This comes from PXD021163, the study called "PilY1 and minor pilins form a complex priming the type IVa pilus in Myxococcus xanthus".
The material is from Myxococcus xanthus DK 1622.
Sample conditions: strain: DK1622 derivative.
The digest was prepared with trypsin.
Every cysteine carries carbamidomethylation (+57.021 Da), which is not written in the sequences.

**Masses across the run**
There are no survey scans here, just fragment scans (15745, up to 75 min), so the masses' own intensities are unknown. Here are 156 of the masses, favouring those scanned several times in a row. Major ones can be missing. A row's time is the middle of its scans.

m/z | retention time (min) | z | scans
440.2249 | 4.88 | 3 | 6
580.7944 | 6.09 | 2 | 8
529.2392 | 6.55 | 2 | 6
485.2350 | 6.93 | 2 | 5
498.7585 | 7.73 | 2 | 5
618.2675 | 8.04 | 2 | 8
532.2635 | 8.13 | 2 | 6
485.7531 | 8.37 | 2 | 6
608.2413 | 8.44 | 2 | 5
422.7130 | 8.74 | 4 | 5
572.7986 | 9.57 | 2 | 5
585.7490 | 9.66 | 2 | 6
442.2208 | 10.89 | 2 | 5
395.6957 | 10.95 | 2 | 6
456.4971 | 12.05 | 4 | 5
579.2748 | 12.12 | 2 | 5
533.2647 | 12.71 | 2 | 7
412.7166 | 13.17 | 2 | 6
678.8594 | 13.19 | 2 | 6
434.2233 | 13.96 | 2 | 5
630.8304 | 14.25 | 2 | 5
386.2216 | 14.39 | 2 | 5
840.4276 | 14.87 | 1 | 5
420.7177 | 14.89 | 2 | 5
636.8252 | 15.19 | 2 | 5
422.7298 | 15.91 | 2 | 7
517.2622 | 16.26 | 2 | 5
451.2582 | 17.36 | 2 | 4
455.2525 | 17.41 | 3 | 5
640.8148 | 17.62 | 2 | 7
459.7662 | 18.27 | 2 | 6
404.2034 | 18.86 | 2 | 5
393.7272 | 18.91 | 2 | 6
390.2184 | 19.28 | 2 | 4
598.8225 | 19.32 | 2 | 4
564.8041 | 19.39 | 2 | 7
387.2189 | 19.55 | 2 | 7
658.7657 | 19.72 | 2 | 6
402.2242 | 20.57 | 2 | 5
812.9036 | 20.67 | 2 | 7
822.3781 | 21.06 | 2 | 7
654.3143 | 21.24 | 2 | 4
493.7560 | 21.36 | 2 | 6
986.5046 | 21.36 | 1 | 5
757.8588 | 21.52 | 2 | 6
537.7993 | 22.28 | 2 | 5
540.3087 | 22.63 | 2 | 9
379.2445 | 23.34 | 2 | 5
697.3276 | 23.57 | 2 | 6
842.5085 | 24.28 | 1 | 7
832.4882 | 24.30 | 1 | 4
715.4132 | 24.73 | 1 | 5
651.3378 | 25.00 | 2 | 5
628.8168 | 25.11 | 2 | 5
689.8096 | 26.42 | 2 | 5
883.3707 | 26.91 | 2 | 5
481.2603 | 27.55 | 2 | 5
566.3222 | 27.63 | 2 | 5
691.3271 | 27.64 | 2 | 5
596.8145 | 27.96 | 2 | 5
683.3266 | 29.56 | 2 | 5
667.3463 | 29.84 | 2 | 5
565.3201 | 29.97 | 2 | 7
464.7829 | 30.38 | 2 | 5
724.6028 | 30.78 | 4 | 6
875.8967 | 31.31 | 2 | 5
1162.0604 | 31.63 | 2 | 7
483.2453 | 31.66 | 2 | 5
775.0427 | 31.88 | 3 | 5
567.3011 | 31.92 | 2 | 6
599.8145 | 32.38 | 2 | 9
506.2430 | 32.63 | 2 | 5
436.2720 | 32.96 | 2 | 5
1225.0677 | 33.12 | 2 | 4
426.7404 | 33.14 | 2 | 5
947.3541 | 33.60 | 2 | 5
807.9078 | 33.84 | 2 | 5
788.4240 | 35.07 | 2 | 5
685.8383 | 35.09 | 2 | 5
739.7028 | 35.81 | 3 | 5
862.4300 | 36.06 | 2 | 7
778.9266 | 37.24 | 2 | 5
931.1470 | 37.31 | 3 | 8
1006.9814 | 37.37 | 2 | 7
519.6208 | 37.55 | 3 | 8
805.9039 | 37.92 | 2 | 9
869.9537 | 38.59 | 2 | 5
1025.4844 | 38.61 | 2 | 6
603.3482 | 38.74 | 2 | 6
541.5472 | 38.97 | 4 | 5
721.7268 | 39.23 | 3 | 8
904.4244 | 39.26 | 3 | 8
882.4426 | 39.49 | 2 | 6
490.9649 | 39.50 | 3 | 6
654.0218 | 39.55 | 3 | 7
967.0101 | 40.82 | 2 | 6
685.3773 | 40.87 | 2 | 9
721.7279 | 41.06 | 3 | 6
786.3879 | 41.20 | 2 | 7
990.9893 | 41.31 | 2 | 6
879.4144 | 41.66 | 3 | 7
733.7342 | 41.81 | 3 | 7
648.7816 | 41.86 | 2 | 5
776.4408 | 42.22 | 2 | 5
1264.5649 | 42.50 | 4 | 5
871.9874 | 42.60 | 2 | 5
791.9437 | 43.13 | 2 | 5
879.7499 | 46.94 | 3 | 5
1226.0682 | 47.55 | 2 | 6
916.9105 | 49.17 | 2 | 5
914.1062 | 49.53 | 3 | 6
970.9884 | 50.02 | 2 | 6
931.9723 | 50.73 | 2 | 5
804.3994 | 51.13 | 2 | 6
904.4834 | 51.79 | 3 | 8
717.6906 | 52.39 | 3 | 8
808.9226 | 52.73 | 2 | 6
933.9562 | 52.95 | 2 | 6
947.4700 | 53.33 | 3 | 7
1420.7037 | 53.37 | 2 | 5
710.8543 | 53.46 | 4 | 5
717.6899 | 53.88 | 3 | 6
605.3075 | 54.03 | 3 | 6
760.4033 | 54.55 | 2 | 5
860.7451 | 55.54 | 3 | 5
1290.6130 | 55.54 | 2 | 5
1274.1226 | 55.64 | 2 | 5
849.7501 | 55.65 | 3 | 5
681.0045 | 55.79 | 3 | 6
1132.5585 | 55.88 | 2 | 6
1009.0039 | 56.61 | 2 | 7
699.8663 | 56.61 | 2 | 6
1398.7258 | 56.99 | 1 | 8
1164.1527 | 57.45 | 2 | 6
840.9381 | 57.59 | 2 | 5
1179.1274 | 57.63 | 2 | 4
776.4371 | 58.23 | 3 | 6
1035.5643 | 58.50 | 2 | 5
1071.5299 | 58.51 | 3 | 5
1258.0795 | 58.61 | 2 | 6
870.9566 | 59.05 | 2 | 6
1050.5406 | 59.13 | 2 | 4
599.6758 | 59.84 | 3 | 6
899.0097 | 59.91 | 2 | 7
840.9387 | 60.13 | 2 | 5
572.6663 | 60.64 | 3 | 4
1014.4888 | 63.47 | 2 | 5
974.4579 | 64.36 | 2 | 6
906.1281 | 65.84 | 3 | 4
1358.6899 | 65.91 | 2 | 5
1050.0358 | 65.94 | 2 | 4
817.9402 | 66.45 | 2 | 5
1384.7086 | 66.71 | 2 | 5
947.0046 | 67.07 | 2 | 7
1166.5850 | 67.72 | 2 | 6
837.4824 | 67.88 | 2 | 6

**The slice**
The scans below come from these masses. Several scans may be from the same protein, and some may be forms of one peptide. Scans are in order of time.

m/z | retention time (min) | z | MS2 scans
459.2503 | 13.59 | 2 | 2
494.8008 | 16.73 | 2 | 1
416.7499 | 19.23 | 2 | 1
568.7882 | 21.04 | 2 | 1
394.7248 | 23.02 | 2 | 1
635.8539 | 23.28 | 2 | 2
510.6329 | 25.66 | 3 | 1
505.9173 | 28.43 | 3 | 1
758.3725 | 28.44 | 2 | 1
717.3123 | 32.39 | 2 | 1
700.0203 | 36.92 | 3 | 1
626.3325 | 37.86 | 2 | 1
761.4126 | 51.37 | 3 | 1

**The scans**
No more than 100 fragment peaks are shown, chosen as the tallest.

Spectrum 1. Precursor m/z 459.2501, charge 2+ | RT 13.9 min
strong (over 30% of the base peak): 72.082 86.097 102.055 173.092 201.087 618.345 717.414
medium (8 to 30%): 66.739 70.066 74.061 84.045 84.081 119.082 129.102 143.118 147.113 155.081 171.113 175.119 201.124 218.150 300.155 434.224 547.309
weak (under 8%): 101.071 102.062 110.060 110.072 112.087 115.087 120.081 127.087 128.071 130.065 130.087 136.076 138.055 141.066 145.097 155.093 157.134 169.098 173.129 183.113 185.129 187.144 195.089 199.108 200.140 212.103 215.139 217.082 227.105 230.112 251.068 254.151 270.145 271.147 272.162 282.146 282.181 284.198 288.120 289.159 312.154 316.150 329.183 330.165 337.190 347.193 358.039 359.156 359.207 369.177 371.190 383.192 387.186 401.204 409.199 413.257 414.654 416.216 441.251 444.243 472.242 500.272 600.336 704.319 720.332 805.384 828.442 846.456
First choice: AEVALSEAK
Assignment confidence: 99%
From: Aminopeptidase (MXAN_7158, Q1CWF2)
Peak labels:
| m/z | ion |
|---|---|
| 147.113 | y1 |
| 218.150 | y2 |
| 347.193 | y3 |
| 434.224 | y4 |
| 547.309 | y5 |
| 618.345 | y6 |
| 717.414 | y7 |
| 359.207 | y7²⁺ |
| 846.456 | y8 |
| 201.087 | b2 |
| 300.155 | b3 |
| 371.190 | b4 |
| 129.102 | y1-H2O |
| 130.087 | y1-NH3 |
| 200.140 | y2-H2O |
| 201.124 | y2-NH3 |
| 329.183 | y3-H2O |
| 330.165 | y3-NH3 |
| 416.216 | y4-H2O |
| 600.336 | y6-H2O |
| 828.442 | y8-H2O |
| 282.146 | b3-H2O |
| 173.092 | a2 |
| 272.162 | a3 |
| 143.118 | int(VA-CO) |
| 157.134 | int(AL-CO) |
| 171.113 | int(VA) |
| 185.129 | int(AL) |
| 217.082 | int(SE) |
| 284.198 | int(VAL) |
| 288.120 | int(SEA) |
| 401.204 | int(ALSE) |
| 72.082 | imm V |
| 84.045 | imm E-H2O |
| 84.081 | imm K-NH3 |
| 86.097 | imm L/I |
| 102.055 | imm E |

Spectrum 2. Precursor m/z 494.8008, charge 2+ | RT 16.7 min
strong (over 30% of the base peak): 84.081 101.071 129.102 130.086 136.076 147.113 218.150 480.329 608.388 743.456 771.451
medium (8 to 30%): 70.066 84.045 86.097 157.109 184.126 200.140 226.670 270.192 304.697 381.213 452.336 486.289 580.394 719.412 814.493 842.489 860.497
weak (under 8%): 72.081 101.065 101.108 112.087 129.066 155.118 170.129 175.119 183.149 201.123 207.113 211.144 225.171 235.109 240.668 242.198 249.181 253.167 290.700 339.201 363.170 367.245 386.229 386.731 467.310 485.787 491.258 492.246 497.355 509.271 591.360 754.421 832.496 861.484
First choice: RIPIQYAK
Assignment confidence: 99%
From: Protein translocase subunit SecY (secY, Q1D755)
Peak labels:
| m/z | ion |
|---|---|
| 147.113 | y1 |
| 218.150 | y2 |
| 381.213 | y3 |
| 509.271 | y4 |
| 719.412 | y6 |
| 832.496 | y7 |
| 270.192 | b2 |
| 367.245 | b3 |
| 480.329 | b4 |
| 240.668 | b4²⁺ |
| 608.388 | b5 |
| 304.697 | b5²⁺ |
| 771.451 | b6 |
| 386.229 | b6²⁺ |
| 842.489 | b7 |
| 129.102 | y1-H2O |
| 130.086 | y1-NH3 |
| 200.140 | y2-H2O |
| 201.123 | y2-NH3 |
| 491.258 | y4-H2O |
| 492.246 | y4-NH3 |
| 253.167 | b2-NH3 |
| 591.360 | b5-NH3 |
| 754.421 | b6-NH3 |
| 242.198 | a2 |
| 452.336 | a4 |
| 580.394 | a5 |
| 743.456 | a6 |
| 814.493 | a7 |
| 486.289 | p-NH3²⁺ |
| 183.149 | int(IP-CO) |
| 207.113 | int(YA-CO) |
| 211.144 | int(IP) |
| 235.109 | int(YA) |
| 339.201 | int(PIQ) |
| 70.066 | imm P |
| 84.045 | imm Q-NH3 |
| 84.081 | imm K-NH3 |
| 86.097 | imm L/I |
| 101.071 | imm Q |
| 101.108 | imm K |
| 112.087 | imm R-NH3 |
| 136.076 | imm Y |

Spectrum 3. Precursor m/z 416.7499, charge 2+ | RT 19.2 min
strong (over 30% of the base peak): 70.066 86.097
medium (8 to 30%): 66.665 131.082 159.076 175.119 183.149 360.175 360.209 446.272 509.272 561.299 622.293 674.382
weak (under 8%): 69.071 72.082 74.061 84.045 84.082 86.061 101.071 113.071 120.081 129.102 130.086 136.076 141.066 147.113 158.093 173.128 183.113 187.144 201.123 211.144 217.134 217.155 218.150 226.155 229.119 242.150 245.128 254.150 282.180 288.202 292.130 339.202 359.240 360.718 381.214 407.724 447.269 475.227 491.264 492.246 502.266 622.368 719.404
Against scan 2, the neutral mass is about 156.10 Da lighter. The peaks in common include scan 2's y1, y2, y3, y4 and y6. Shifted by that mass: scan 2's b3 to 211.144 (b2 here).
First choice: IPIQYAK
Assignment confidence: 99%
From: Protein translocase subunit SecY (secY, Q1D755)
Peak labels:
| m/z | ion |
|---|---|
| 147.113 | y1 |
| 218.150 | y2 |
| 381.214 | y3 |
| 509.272 | y4 |
| 719.404 | y6 |
| 360.209 | y6²⁺ |
| 211.144 | b2 |
| 129.102 | y1-H2O |
| 130.086 | y1-NH3 |
| 201.123 | y2-NH3 |
| 491.264 | y4-H2O |
| 492.246 | y4-NH3 |
| 183.149 | a2 |
| 242.150 | int(IQ) |
| 292.130 | int(QY) |
| 339.202 | int(PIQ) |
| 502.266 | int(PIQY) |
| 70.066 | imm P |
| 84.045 | imm Q-NH3 |
| 84.082 | imm K-NH3 |
| 86.097 | imm L/I |
| 101.071 | imm Q |
| 136.076 | imm Y |

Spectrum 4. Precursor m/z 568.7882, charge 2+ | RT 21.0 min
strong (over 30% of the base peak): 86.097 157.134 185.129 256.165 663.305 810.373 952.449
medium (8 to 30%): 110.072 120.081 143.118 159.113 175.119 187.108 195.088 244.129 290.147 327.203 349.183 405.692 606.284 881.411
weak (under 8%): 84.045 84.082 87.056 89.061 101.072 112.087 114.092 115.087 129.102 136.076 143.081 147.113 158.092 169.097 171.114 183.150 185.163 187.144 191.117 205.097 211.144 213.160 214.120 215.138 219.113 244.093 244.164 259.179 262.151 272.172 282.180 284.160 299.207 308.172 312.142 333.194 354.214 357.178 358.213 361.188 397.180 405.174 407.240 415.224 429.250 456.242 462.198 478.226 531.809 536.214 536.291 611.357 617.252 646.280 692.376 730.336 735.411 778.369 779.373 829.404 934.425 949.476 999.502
First choice: HGLVLPDDDR
Assignment confidence: 99%
From: Haloacid dehalogenase-like hydrolase (MXAN_2665, Q1D8Y9)
Peak labels:
| m/z | ion |
|---|---|
| 175.119 | y1 |
| 290.147 | y2 |
| 405.174 | y3 |
| 617.252 | y5 |
| 730.336 | y6 |
| 829.404 | y7 |
| 999.502 | y9 |
| 195.088 | b2 |
| 308.172 | b3 |
| 407.240 | b4 |
| 158.092 | y1-NH3 |
| 86.097 | imm L/I |
| 110.072 | imm H |
| 112.087 | imm R-NH3 |

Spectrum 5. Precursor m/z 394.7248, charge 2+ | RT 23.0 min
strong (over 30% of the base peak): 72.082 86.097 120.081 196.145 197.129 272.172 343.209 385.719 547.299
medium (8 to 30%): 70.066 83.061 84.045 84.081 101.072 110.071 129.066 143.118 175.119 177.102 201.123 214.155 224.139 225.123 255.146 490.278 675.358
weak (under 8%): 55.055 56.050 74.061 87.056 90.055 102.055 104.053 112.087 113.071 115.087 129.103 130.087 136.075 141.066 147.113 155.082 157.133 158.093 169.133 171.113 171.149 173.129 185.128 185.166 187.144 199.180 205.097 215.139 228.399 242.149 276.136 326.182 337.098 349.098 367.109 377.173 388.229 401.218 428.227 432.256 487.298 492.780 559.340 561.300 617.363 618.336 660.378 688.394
First choice: QLGFAPR
Assignment confidence: 99%
From: Aminopeptidase (MXAN_7158, Q1CWF2)
Peak labels:
| m/z | ion |
|---|---|
| 175.119 | y1 |
| 272.172 | y2 |
| 343.209 | y3 |
| 490.278 | y4 |
| 547.299 | y5 |
| 660.378 | y6 |
| 242.149 | b2 |
| 158.093 | y1-NH3 |
| 255.146 | y2-NH3 |
| 326.182 | y3-NH3 |
| 224.139 | b2-H2O |
| 225.123 | b2-NH3 |
| 428.227 | b4-H2O |
| 101.072 | a1 |
| 214.155 | a2 |
| 385.719 | p-H2O²⁺ |
| 143.118 | int(LG-CO) |
| 171.113 | int(LG) |
| 177.102 | int(GF-CO) |
| 205.097 | int(GF) |
| 276.136 | int(GFA) |
| 70.066 | imm P |
| 84.045 | imm Q-NH3 |
| 86.097 | imm L/I |
| 112.087 | imm R-NH3 |
| 120.081 | imm F |

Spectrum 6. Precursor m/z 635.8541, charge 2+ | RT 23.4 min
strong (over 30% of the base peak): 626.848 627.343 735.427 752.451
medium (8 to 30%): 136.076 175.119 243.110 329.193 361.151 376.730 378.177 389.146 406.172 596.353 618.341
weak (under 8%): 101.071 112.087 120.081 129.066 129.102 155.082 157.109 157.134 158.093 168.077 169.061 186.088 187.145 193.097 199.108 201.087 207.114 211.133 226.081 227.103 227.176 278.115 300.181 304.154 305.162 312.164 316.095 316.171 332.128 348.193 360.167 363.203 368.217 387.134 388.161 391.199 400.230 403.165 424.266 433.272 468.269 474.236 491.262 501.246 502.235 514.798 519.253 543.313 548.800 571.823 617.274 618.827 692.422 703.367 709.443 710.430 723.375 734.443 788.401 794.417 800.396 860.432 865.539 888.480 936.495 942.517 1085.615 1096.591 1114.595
First choice: QGGYIPGIRPGR
Assignment confidence: 99%
From: Protein translocase subunit SecY (secY, Q1D755)
Peak labels:
| m/z | ion |
|---|---|
| 175.119 | y1 |
| 329.193 | y3 |
| 752.451 | y7 |
| 376.730 | y7²⁺ |
| 865.539 | y8 |
| 433.272 | y8²⁺ |
| 514.798 | y9²⁺ |
| 1085.615 | y10 |
| 543.313 | y10²⁺ |
| 571.823 | y11²⁺ |
| 186.088 | b2 |
| 243.110 | b3 |
| 406.172 | b4 |
| 519.253 | b5 |
| 942.517 | b9 |
| 1096.591 | b11 |
| 548.800 | b11²⁺ |
| 157.109 | y1-H2O |
| 312.164 | y3-NH3 |
| 468.269 | y4-NH3 |
| 735.427 | y7-NH3 |
| 368.217 | y7-NH3²⁺ |
| 168.077 | b2-H2O |
| 169.061 | b2-NH3 |
| 226.081 | b3-NH3 |
| 388.161 | b4-H2O |
| 389.146 | b4-NH3 |
| 501.246 | b5-H2O |
| 502.235 | b5-NH3 |
| 101.071 | a1 |
| 158.093 | a2 |
| 378.177 | a4 |
| 491.262 | a5 |
| 626.848 | p-H2O²⁺ |
| 627.343 | p-NH3²⁺ |
| 155.082 | int(PG) |
| 278.115 | int(GGY) |
| 391.199 | int(GGYI) |
| 424.266 | int(PGIR) |
| 112.087 | imm R-NH3 |
| 136.076 | imm Y |

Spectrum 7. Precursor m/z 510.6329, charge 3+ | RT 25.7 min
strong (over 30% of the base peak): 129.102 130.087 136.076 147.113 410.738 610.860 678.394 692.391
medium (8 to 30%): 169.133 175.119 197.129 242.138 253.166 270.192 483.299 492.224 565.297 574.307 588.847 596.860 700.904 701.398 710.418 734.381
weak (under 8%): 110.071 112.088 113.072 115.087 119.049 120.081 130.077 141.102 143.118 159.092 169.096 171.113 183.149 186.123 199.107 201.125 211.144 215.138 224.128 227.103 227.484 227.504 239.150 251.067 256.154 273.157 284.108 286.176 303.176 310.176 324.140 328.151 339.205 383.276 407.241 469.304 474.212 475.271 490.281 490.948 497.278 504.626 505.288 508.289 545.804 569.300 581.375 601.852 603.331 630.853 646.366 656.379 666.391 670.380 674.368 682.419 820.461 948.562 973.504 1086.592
First choice: LRLPTEVRPTGYK
Assignment confidence: 99%
From: Aminopeptidase (MXAN_7158, Q1CWF2)
Peak labels:
| m/z | ion |
|---|---|
| 147.113 | y1 |
| 310.176 | y2 |
| 565.297 | y5 |
| 820.461 | y7 |
| 410.738 | y7²⁺ |
| 574.307 | y10²⁺ |
| 630.853 | y11²⁺ |
| 270.192 | b2 |
| 383.276 | b3 |
| 581.375 | b5 |
| 710.418 | b6 |
| 483.299 | b8²⁺ |
| 610.860 | b11²⁺ |
| 692.391 | b12²⁺ |
| 129.102 | y1-H2O |
| 130.087 | y1-NH3 |
| 253.166 | b2-NH3 |
| 948.562 | b8-NH3 |
| 601.852 | b11-H2O²⁺ |
| 682.419 | a6 |
| 504.626 | p-H2O³⁺ |
| 171.113 | int(PT-CO) |
| 183.149 | int(LP-CO) |
| 199.107 | int(PT) |
| 211.144 | int(LP) |
| 328.151 | int(PTE) |
| 112.088 | imm R-NH3 |
| 136.076 | imm Y |

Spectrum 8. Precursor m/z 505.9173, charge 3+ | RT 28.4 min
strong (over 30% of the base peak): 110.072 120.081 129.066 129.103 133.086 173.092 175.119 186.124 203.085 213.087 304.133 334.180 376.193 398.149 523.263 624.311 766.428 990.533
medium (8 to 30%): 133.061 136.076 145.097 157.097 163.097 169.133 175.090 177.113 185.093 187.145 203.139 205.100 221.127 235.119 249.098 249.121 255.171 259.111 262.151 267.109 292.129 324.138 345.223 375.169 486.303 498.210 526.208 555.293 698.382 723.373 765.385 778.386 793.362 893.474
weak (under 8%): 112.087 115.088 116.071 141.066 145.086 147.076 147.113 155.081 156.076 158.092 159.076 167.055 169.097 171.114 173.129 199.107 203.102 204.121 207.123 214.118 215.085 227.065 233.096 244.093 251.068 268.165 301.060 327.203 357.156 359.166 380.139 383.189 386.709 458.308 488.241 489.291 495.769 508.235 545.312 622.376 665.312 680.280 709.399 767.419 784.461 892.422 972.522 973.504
First choice: GAMEHPGLVTFNSR
Assignment confidence: 99%
From: Aminopeptidase (MXAN_7158, Q1CWF2)
Peak labels:
| m/z | ion |
|---|---|
| 175.119 | y1 |
| 262.151 | y2 |
| 376.193 | y3 |
| 523.263 | y4 |
| 624.311 | y5 |
| 723.373 | y6 |
| 893.474 | y8 |
| 990.533 | y9 |
| 495.769 | y9²⁺ |
| 129.066 | b2 |
| 526.208 | b5 |
| 680.280 | b7 |
| 793.362 | b8 |
| 892.422 | b9 |
| 158.092 | y1-NH3 |
| 359.166 | y3-NH3 |
| 972.522 | y9-H2O |
| 973.504 | y9-NH3 |
| 555.293 | y10-H2O²⁺ |
| 488.241 | b10-H2O²⁺ |
| 498.210 | a5 |
| 268.165 | int(PGL) |
| 380.139 | int(MEH-H2O) |
| 398.149 | int(MEH) |
| 110.072 | imm H |
| 112.087 | imm R-NH3 |
| 120.081 | imm F |

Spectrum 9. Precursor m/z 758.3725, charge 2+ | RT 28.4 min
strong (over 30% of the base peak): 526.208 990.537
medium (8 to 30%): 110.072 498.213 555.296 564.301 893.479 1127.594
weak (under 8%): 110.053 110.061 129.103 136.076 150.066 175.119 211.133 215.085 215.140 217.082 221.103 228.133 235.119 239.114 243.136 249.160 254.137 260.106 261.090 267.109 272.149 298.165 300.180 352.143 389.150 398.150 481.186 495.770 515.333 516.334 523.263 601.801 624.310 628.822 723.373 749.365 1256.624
Same neutral mass as scan 8, in a different charge state and at about the same time. Recurring here: that scan's b5, y1, y4, y5, y6, y8, y9 and y9²⁺.
First choice: GAMEHPGLVTFNSR
Assignment confidence: 99%
From: Aminopeptidase (MXAN_7158, Q1CWF2)
Peak labels:
| m/z | ion |
|---|---|
| 175.119 | y1 |
| 523.263 | y4 |
| 624.310 | y5 |
| 723.373 | y6 |
| 893.479 | y8 |
| 990.537 | y9 |
| 495.770 | y9²⁺ |
| 1127.594 | y10 |
| 564.301 | y10²⁺ |
| 628.822 | y11²⁺ |
| 260.106 | b3 |
| 389.150 | b4 |
| 526.208 | b5 |
| 555.296 | y10-H2O²⁺ |
| 498.213 | a5 |
| 749.365 | p-H2O²⁺ |
| 235.119 | int(HP) |
| 239.114 | int(EH-CO) |
| 261.090 | int(ME) |
| 267.109 | int(EH) |
| 398.150 | int(MEH) |
| 110.072 | imm H |

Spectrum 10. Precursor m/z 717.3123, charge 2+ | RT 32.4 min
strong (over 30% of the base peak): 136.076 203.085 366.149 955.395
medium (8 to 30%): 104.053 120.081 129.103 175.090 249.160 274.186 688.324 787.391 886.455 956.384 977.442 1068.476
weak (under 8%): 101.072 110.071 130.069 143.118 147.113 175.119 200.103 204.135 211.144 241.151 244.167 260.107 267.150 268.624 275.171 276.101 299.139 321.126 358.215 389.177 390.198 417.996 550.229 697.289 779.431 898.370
First choice: MAYIGSNFCDAGK
Assignment confidence: 99%
From: Aminopeptidase (MXAN_7158, Q1CWF2)
Peak labels:
| m/z | ion |
|---|---|
| 147.113 | y1 |
| 204.135 | y2 |
| 275.171 | y3 |
| 390.198 | y4 |
| 550.229 | y5 |
| 898.370 | y8 |
| 955.395 | y9 |
| 1068.476 | y10 |
| 203.085 | b2 |
| 366.149 | b3 |
| 129.103 | y1-H2O |
| 175.090 | a2 |
| 104.053 | imm M |
| 120.081 | imm F |
| 136.076 | imm Y |

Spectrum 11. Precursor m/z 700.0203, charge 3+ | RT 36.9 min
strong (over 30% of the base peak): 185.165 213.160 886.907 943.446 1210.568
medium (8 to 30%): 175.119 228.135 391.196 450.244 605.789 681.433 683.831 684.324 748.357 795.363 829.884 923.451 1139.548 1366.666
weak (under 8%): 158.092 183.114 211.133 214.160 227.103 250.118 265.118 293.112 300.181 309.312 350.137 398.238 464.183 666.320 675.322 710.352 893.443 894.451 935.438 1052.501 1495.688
First choice: LVINYEGVASEKETDGAFR
Assignment confidence: 99%
From: Aminopeptidase (MXAN_7158, Q1CWF2)
Peak labels:
| m/z | ion |
|---|---|
| 175.119 | y1 |
| 450.244 | y4 |
| 666.320 | y6 |
| 795.363 | y7 |
| 923.451 | y8 |
| 1052.501 | y9 |
| 1139.548 | y10 |
| 1210.568 | y11 |
| 605.789 | y11²⁺ |
| 1366.666 | y13 |
| 683.831 | y13²⁺ |
| 1495.688 | y14 |
| 748.357 | y14²⁺ |
| 829.884 | y15²⁺ |
| 886.907 | y16²⁺ |
| 943.446 | y17²⁺ |
| 213.160 | b2 |
| 158.092 | y1-NH3 |
| 675.322 | y13-NH3²⁺ |
| 185.165 | a2 |
| 228.135 | int(IN) |
| 265.118 | int(YE-CO) |
| 293.112 | int(YE) |
| 350.137 | int(YEG) |
| 391.196 | int(INY) |

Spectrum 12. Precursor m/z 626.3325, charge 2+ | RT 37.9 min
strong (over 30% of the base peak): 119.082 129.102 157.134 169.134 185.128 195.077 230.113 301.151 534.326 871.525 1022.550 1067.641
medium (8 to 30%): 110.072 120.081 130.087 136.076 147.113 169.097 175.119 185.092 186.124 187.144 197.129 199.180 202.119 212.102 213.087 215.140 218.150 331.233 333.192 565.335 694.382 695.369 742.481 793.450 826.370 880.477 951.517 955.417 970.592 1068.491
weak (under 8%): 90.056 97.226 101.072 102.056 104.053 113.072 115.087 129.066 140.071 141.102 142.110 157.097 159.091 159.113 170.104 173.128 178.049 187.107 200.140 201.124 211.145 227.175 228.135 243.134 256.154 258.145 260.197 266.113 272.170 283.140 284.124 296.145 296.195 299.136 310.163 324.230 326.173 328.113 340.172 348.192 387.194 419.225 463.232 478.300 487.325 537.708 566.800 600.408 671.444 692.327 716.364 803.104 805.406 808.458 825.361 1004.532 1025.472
First choice: TQAASVESFLAK
Assignment confidence: 99%
From: Aminopeptidase (MXAN_7158, Q1CWF2)
Peak labels:
| m/z | ion |
|---|---|
| 147.113 | y1 |
| 218.150 | y2 |
| 331.233 | y3 |
| 478.300 | y4 |
| 565.335 | y5 |
| 694.382 | y6 |
| 793.450 | y7 |
| 880.477 | y8 |
| 951.517 | y9 |
| 1022.550 | y10 |
| 230.113 | b2 |
| 301.151 | b3 |
| 129.102 | y1-H2O |
| 130.087 | y1-NH3 |
| 200.140 | y2-H2O |
| 201.124 | y2-NH3 |
| 1004.532 | y10-H2O |
| 566.800 | y11-H2O²⁺ |
| 212.102 | b2-H2O |
| 213.087 | b2-NH3 |
| 283.140 | b3-H2O |
| 284.124 | b3-NH3 |
| 202.119 | a2 |
| 258.145 | int(ASV) |
| 348.192 | int(SFL) |
| 101.072 | imm Q |
| 102.056 | imm E |
| 120.081 | imm F |
Further peaks fit a co-eluting peptide: GKPVEAALNILK (2+), giving b2 186.124, y2 260.197, y4 487.325, y5 600.408, y6 671.444, y7 742.481, y8 871.525, y9 970.592, y10 1067.641

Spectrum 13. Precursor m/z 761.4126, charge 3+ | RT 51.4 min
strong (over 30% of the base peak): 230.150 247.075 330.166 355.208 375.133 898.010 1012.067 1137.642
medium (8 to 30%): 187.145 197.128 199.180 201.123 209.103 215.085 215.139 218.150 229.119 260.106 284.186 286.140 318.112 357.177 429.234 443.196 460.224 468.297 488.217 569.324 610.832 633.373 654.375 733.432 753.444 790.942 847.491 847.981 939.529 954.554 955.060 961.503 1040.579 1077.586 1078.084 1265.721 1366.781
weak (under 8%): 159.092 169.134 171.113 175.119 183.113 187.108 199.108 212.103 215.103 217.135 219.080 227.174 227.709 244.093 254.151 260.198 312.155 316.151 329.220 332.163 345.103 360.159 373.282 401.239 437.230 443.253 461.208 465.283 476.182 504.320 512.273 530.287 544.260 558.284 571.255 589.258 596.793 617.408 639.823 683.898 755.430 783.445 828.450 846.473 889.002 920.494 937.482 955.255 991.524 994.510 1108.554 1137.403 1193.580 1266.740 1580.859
First choice: GAMDITLDVTKPTSVVWLHAK
Assignment confidence: 99%
From: Aminopeptidase (MXAN_7158, Q1CWF2)
Peak labels:
| m/z | ion |
|---|---|
| 218.150 | y2 |
| 355.208 | y3 |
| 468.297 | y4 |
| 654.375 | y5 |
| 753.444 | y6 |
| 939.529 | y8 |
| 1040.579 | y9 |
| 1137.642 | y10 |
| 569.324 | y10²⁺ |
| 1265.721 | y11 |
| 633.373 | y11²⁺ |
| 1366.781 | y12 |
| 683.898 | y12²⁺ |
| 733.432 | y13²⁺ |
| 1580.859 | y14 |
| 790.942 | y14²⁺ |
| 847.491 | y15²⁺ |
| 898.010 | y16²⁺ |
| 954.554 | y17²⁺ |
| 1012.067 | y18²⁺ |
| 1077.586 | y19²⁺ |
| 260.106 | b3 |
| 375.133 | b4 |
| 488.217 | b5 |
| 589.258 | b6 |
| 201.123 | y2-NH3 |
| 889.002 | y16-H2O²⁺ |
| 571.255 | b6-H2O |
| 460.224 | a5 |
| 171.113 | int(PT-CO) |
| 187.108 | int(SV) |
| 187.145 | int(IT-CO) |
| 197.128 | int(IT-H2O) |
| 199.108 | int(PT) |
| 209.103 | int(HA) |
| 215.103 | int(DV) |
| 215.139 | int(IT) |
| 219.080 | int(MD-CO) |
| 229.119 | int(DI) |
| 230.150 | int(TK) |
| 247.075 | int(MD) |
| 286.140 | int(PTS) |
| 312.155 | int(DIT-H2O) |
| 316.151 | int(DVT) |
| 318.112 | int(AMD) |
| 329.220 | int(VTK) |
| 330.166 | int(DIT) |
| 360.159 | int(MDI) |
| 429.234 | int(TLDV) |
| 437.230 | int(WLH) |
| 443.253 | int(DITL) |
| 461.208 | int(MDIT) |
| 159.092 | imm W |
| 955.060 | y17²⁺ 13C |
| 1078.084 | y19²⁺ 13C |
Further peaks fit a co-eluting peptide: IITHPNFNGNTLDNDIMLIK (3+), giving b2 227.174, y2 260.198, y3 373.282, b4 465.283, y4 504.320, y5 617.408, y7 846.473, y8 961.503, b9 994.510, b10 1108.554

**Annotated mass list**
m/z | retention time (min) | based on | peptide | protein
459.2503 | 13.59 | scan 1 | AEVALSEAK | Aminopeptidase (Q1CWF2)
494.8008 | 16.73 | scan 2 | RIPIQYAK | secY
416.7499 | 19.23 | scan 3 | IPIQYAK | secY
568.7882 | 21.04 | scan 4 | HGLVLPDDDR | Haloacid dehalogenase-like hydrolase (Q1D8Y9)
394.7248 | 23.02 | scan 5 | QLGFAPR | Aminopeptidase (Q1CWF2)
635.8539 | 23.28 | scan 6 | QGGYIPGIRPGR | secY
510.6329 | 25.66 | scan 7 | LRLPTEVRPTGYK | Aminopeptidase (Q1CWF2)
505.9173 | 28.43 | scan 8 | GAMEHPGLVTFNSR | Aminopeptidase (Q1CWF2)
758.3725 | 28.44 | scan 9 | GAMEHPGLVTFNSR | Aminopeptidase (Q1CWF2)
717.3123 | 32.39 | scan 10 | MAYIGSNFCDAGK | Aminopeptidase (Q1CWF2)
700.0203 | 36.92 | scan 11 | LVINYEGVASEKETDGAFR | Aminopeptidase (Q1CWF2)
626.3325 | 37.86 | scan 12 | TQAASVESFLAK | Aminopeptidase (Q1CWF2)
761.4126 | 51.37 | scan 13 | GAMDITLDVTKPTSVVWLHAK | Aminopeptidase (Q1CWF2)

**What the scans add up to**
- Scans 1, 5, 7, 8, 9, 10, 11, 12 and 13: 8 peptides of Aminopeptidase (MXAN_7158, Q1CWF2). These scans cover residues 50-62, 76-96, 139-157, 306-319, 554-562, 677-683, 843-855 and 893-904 of its 917 residues.
- Scans 2, 3 and 6: 3 peptides of Protein translocase subunit SecY (secY, Q1D755). These scans cover residues 249-256 and 349-360 of its 448 residues.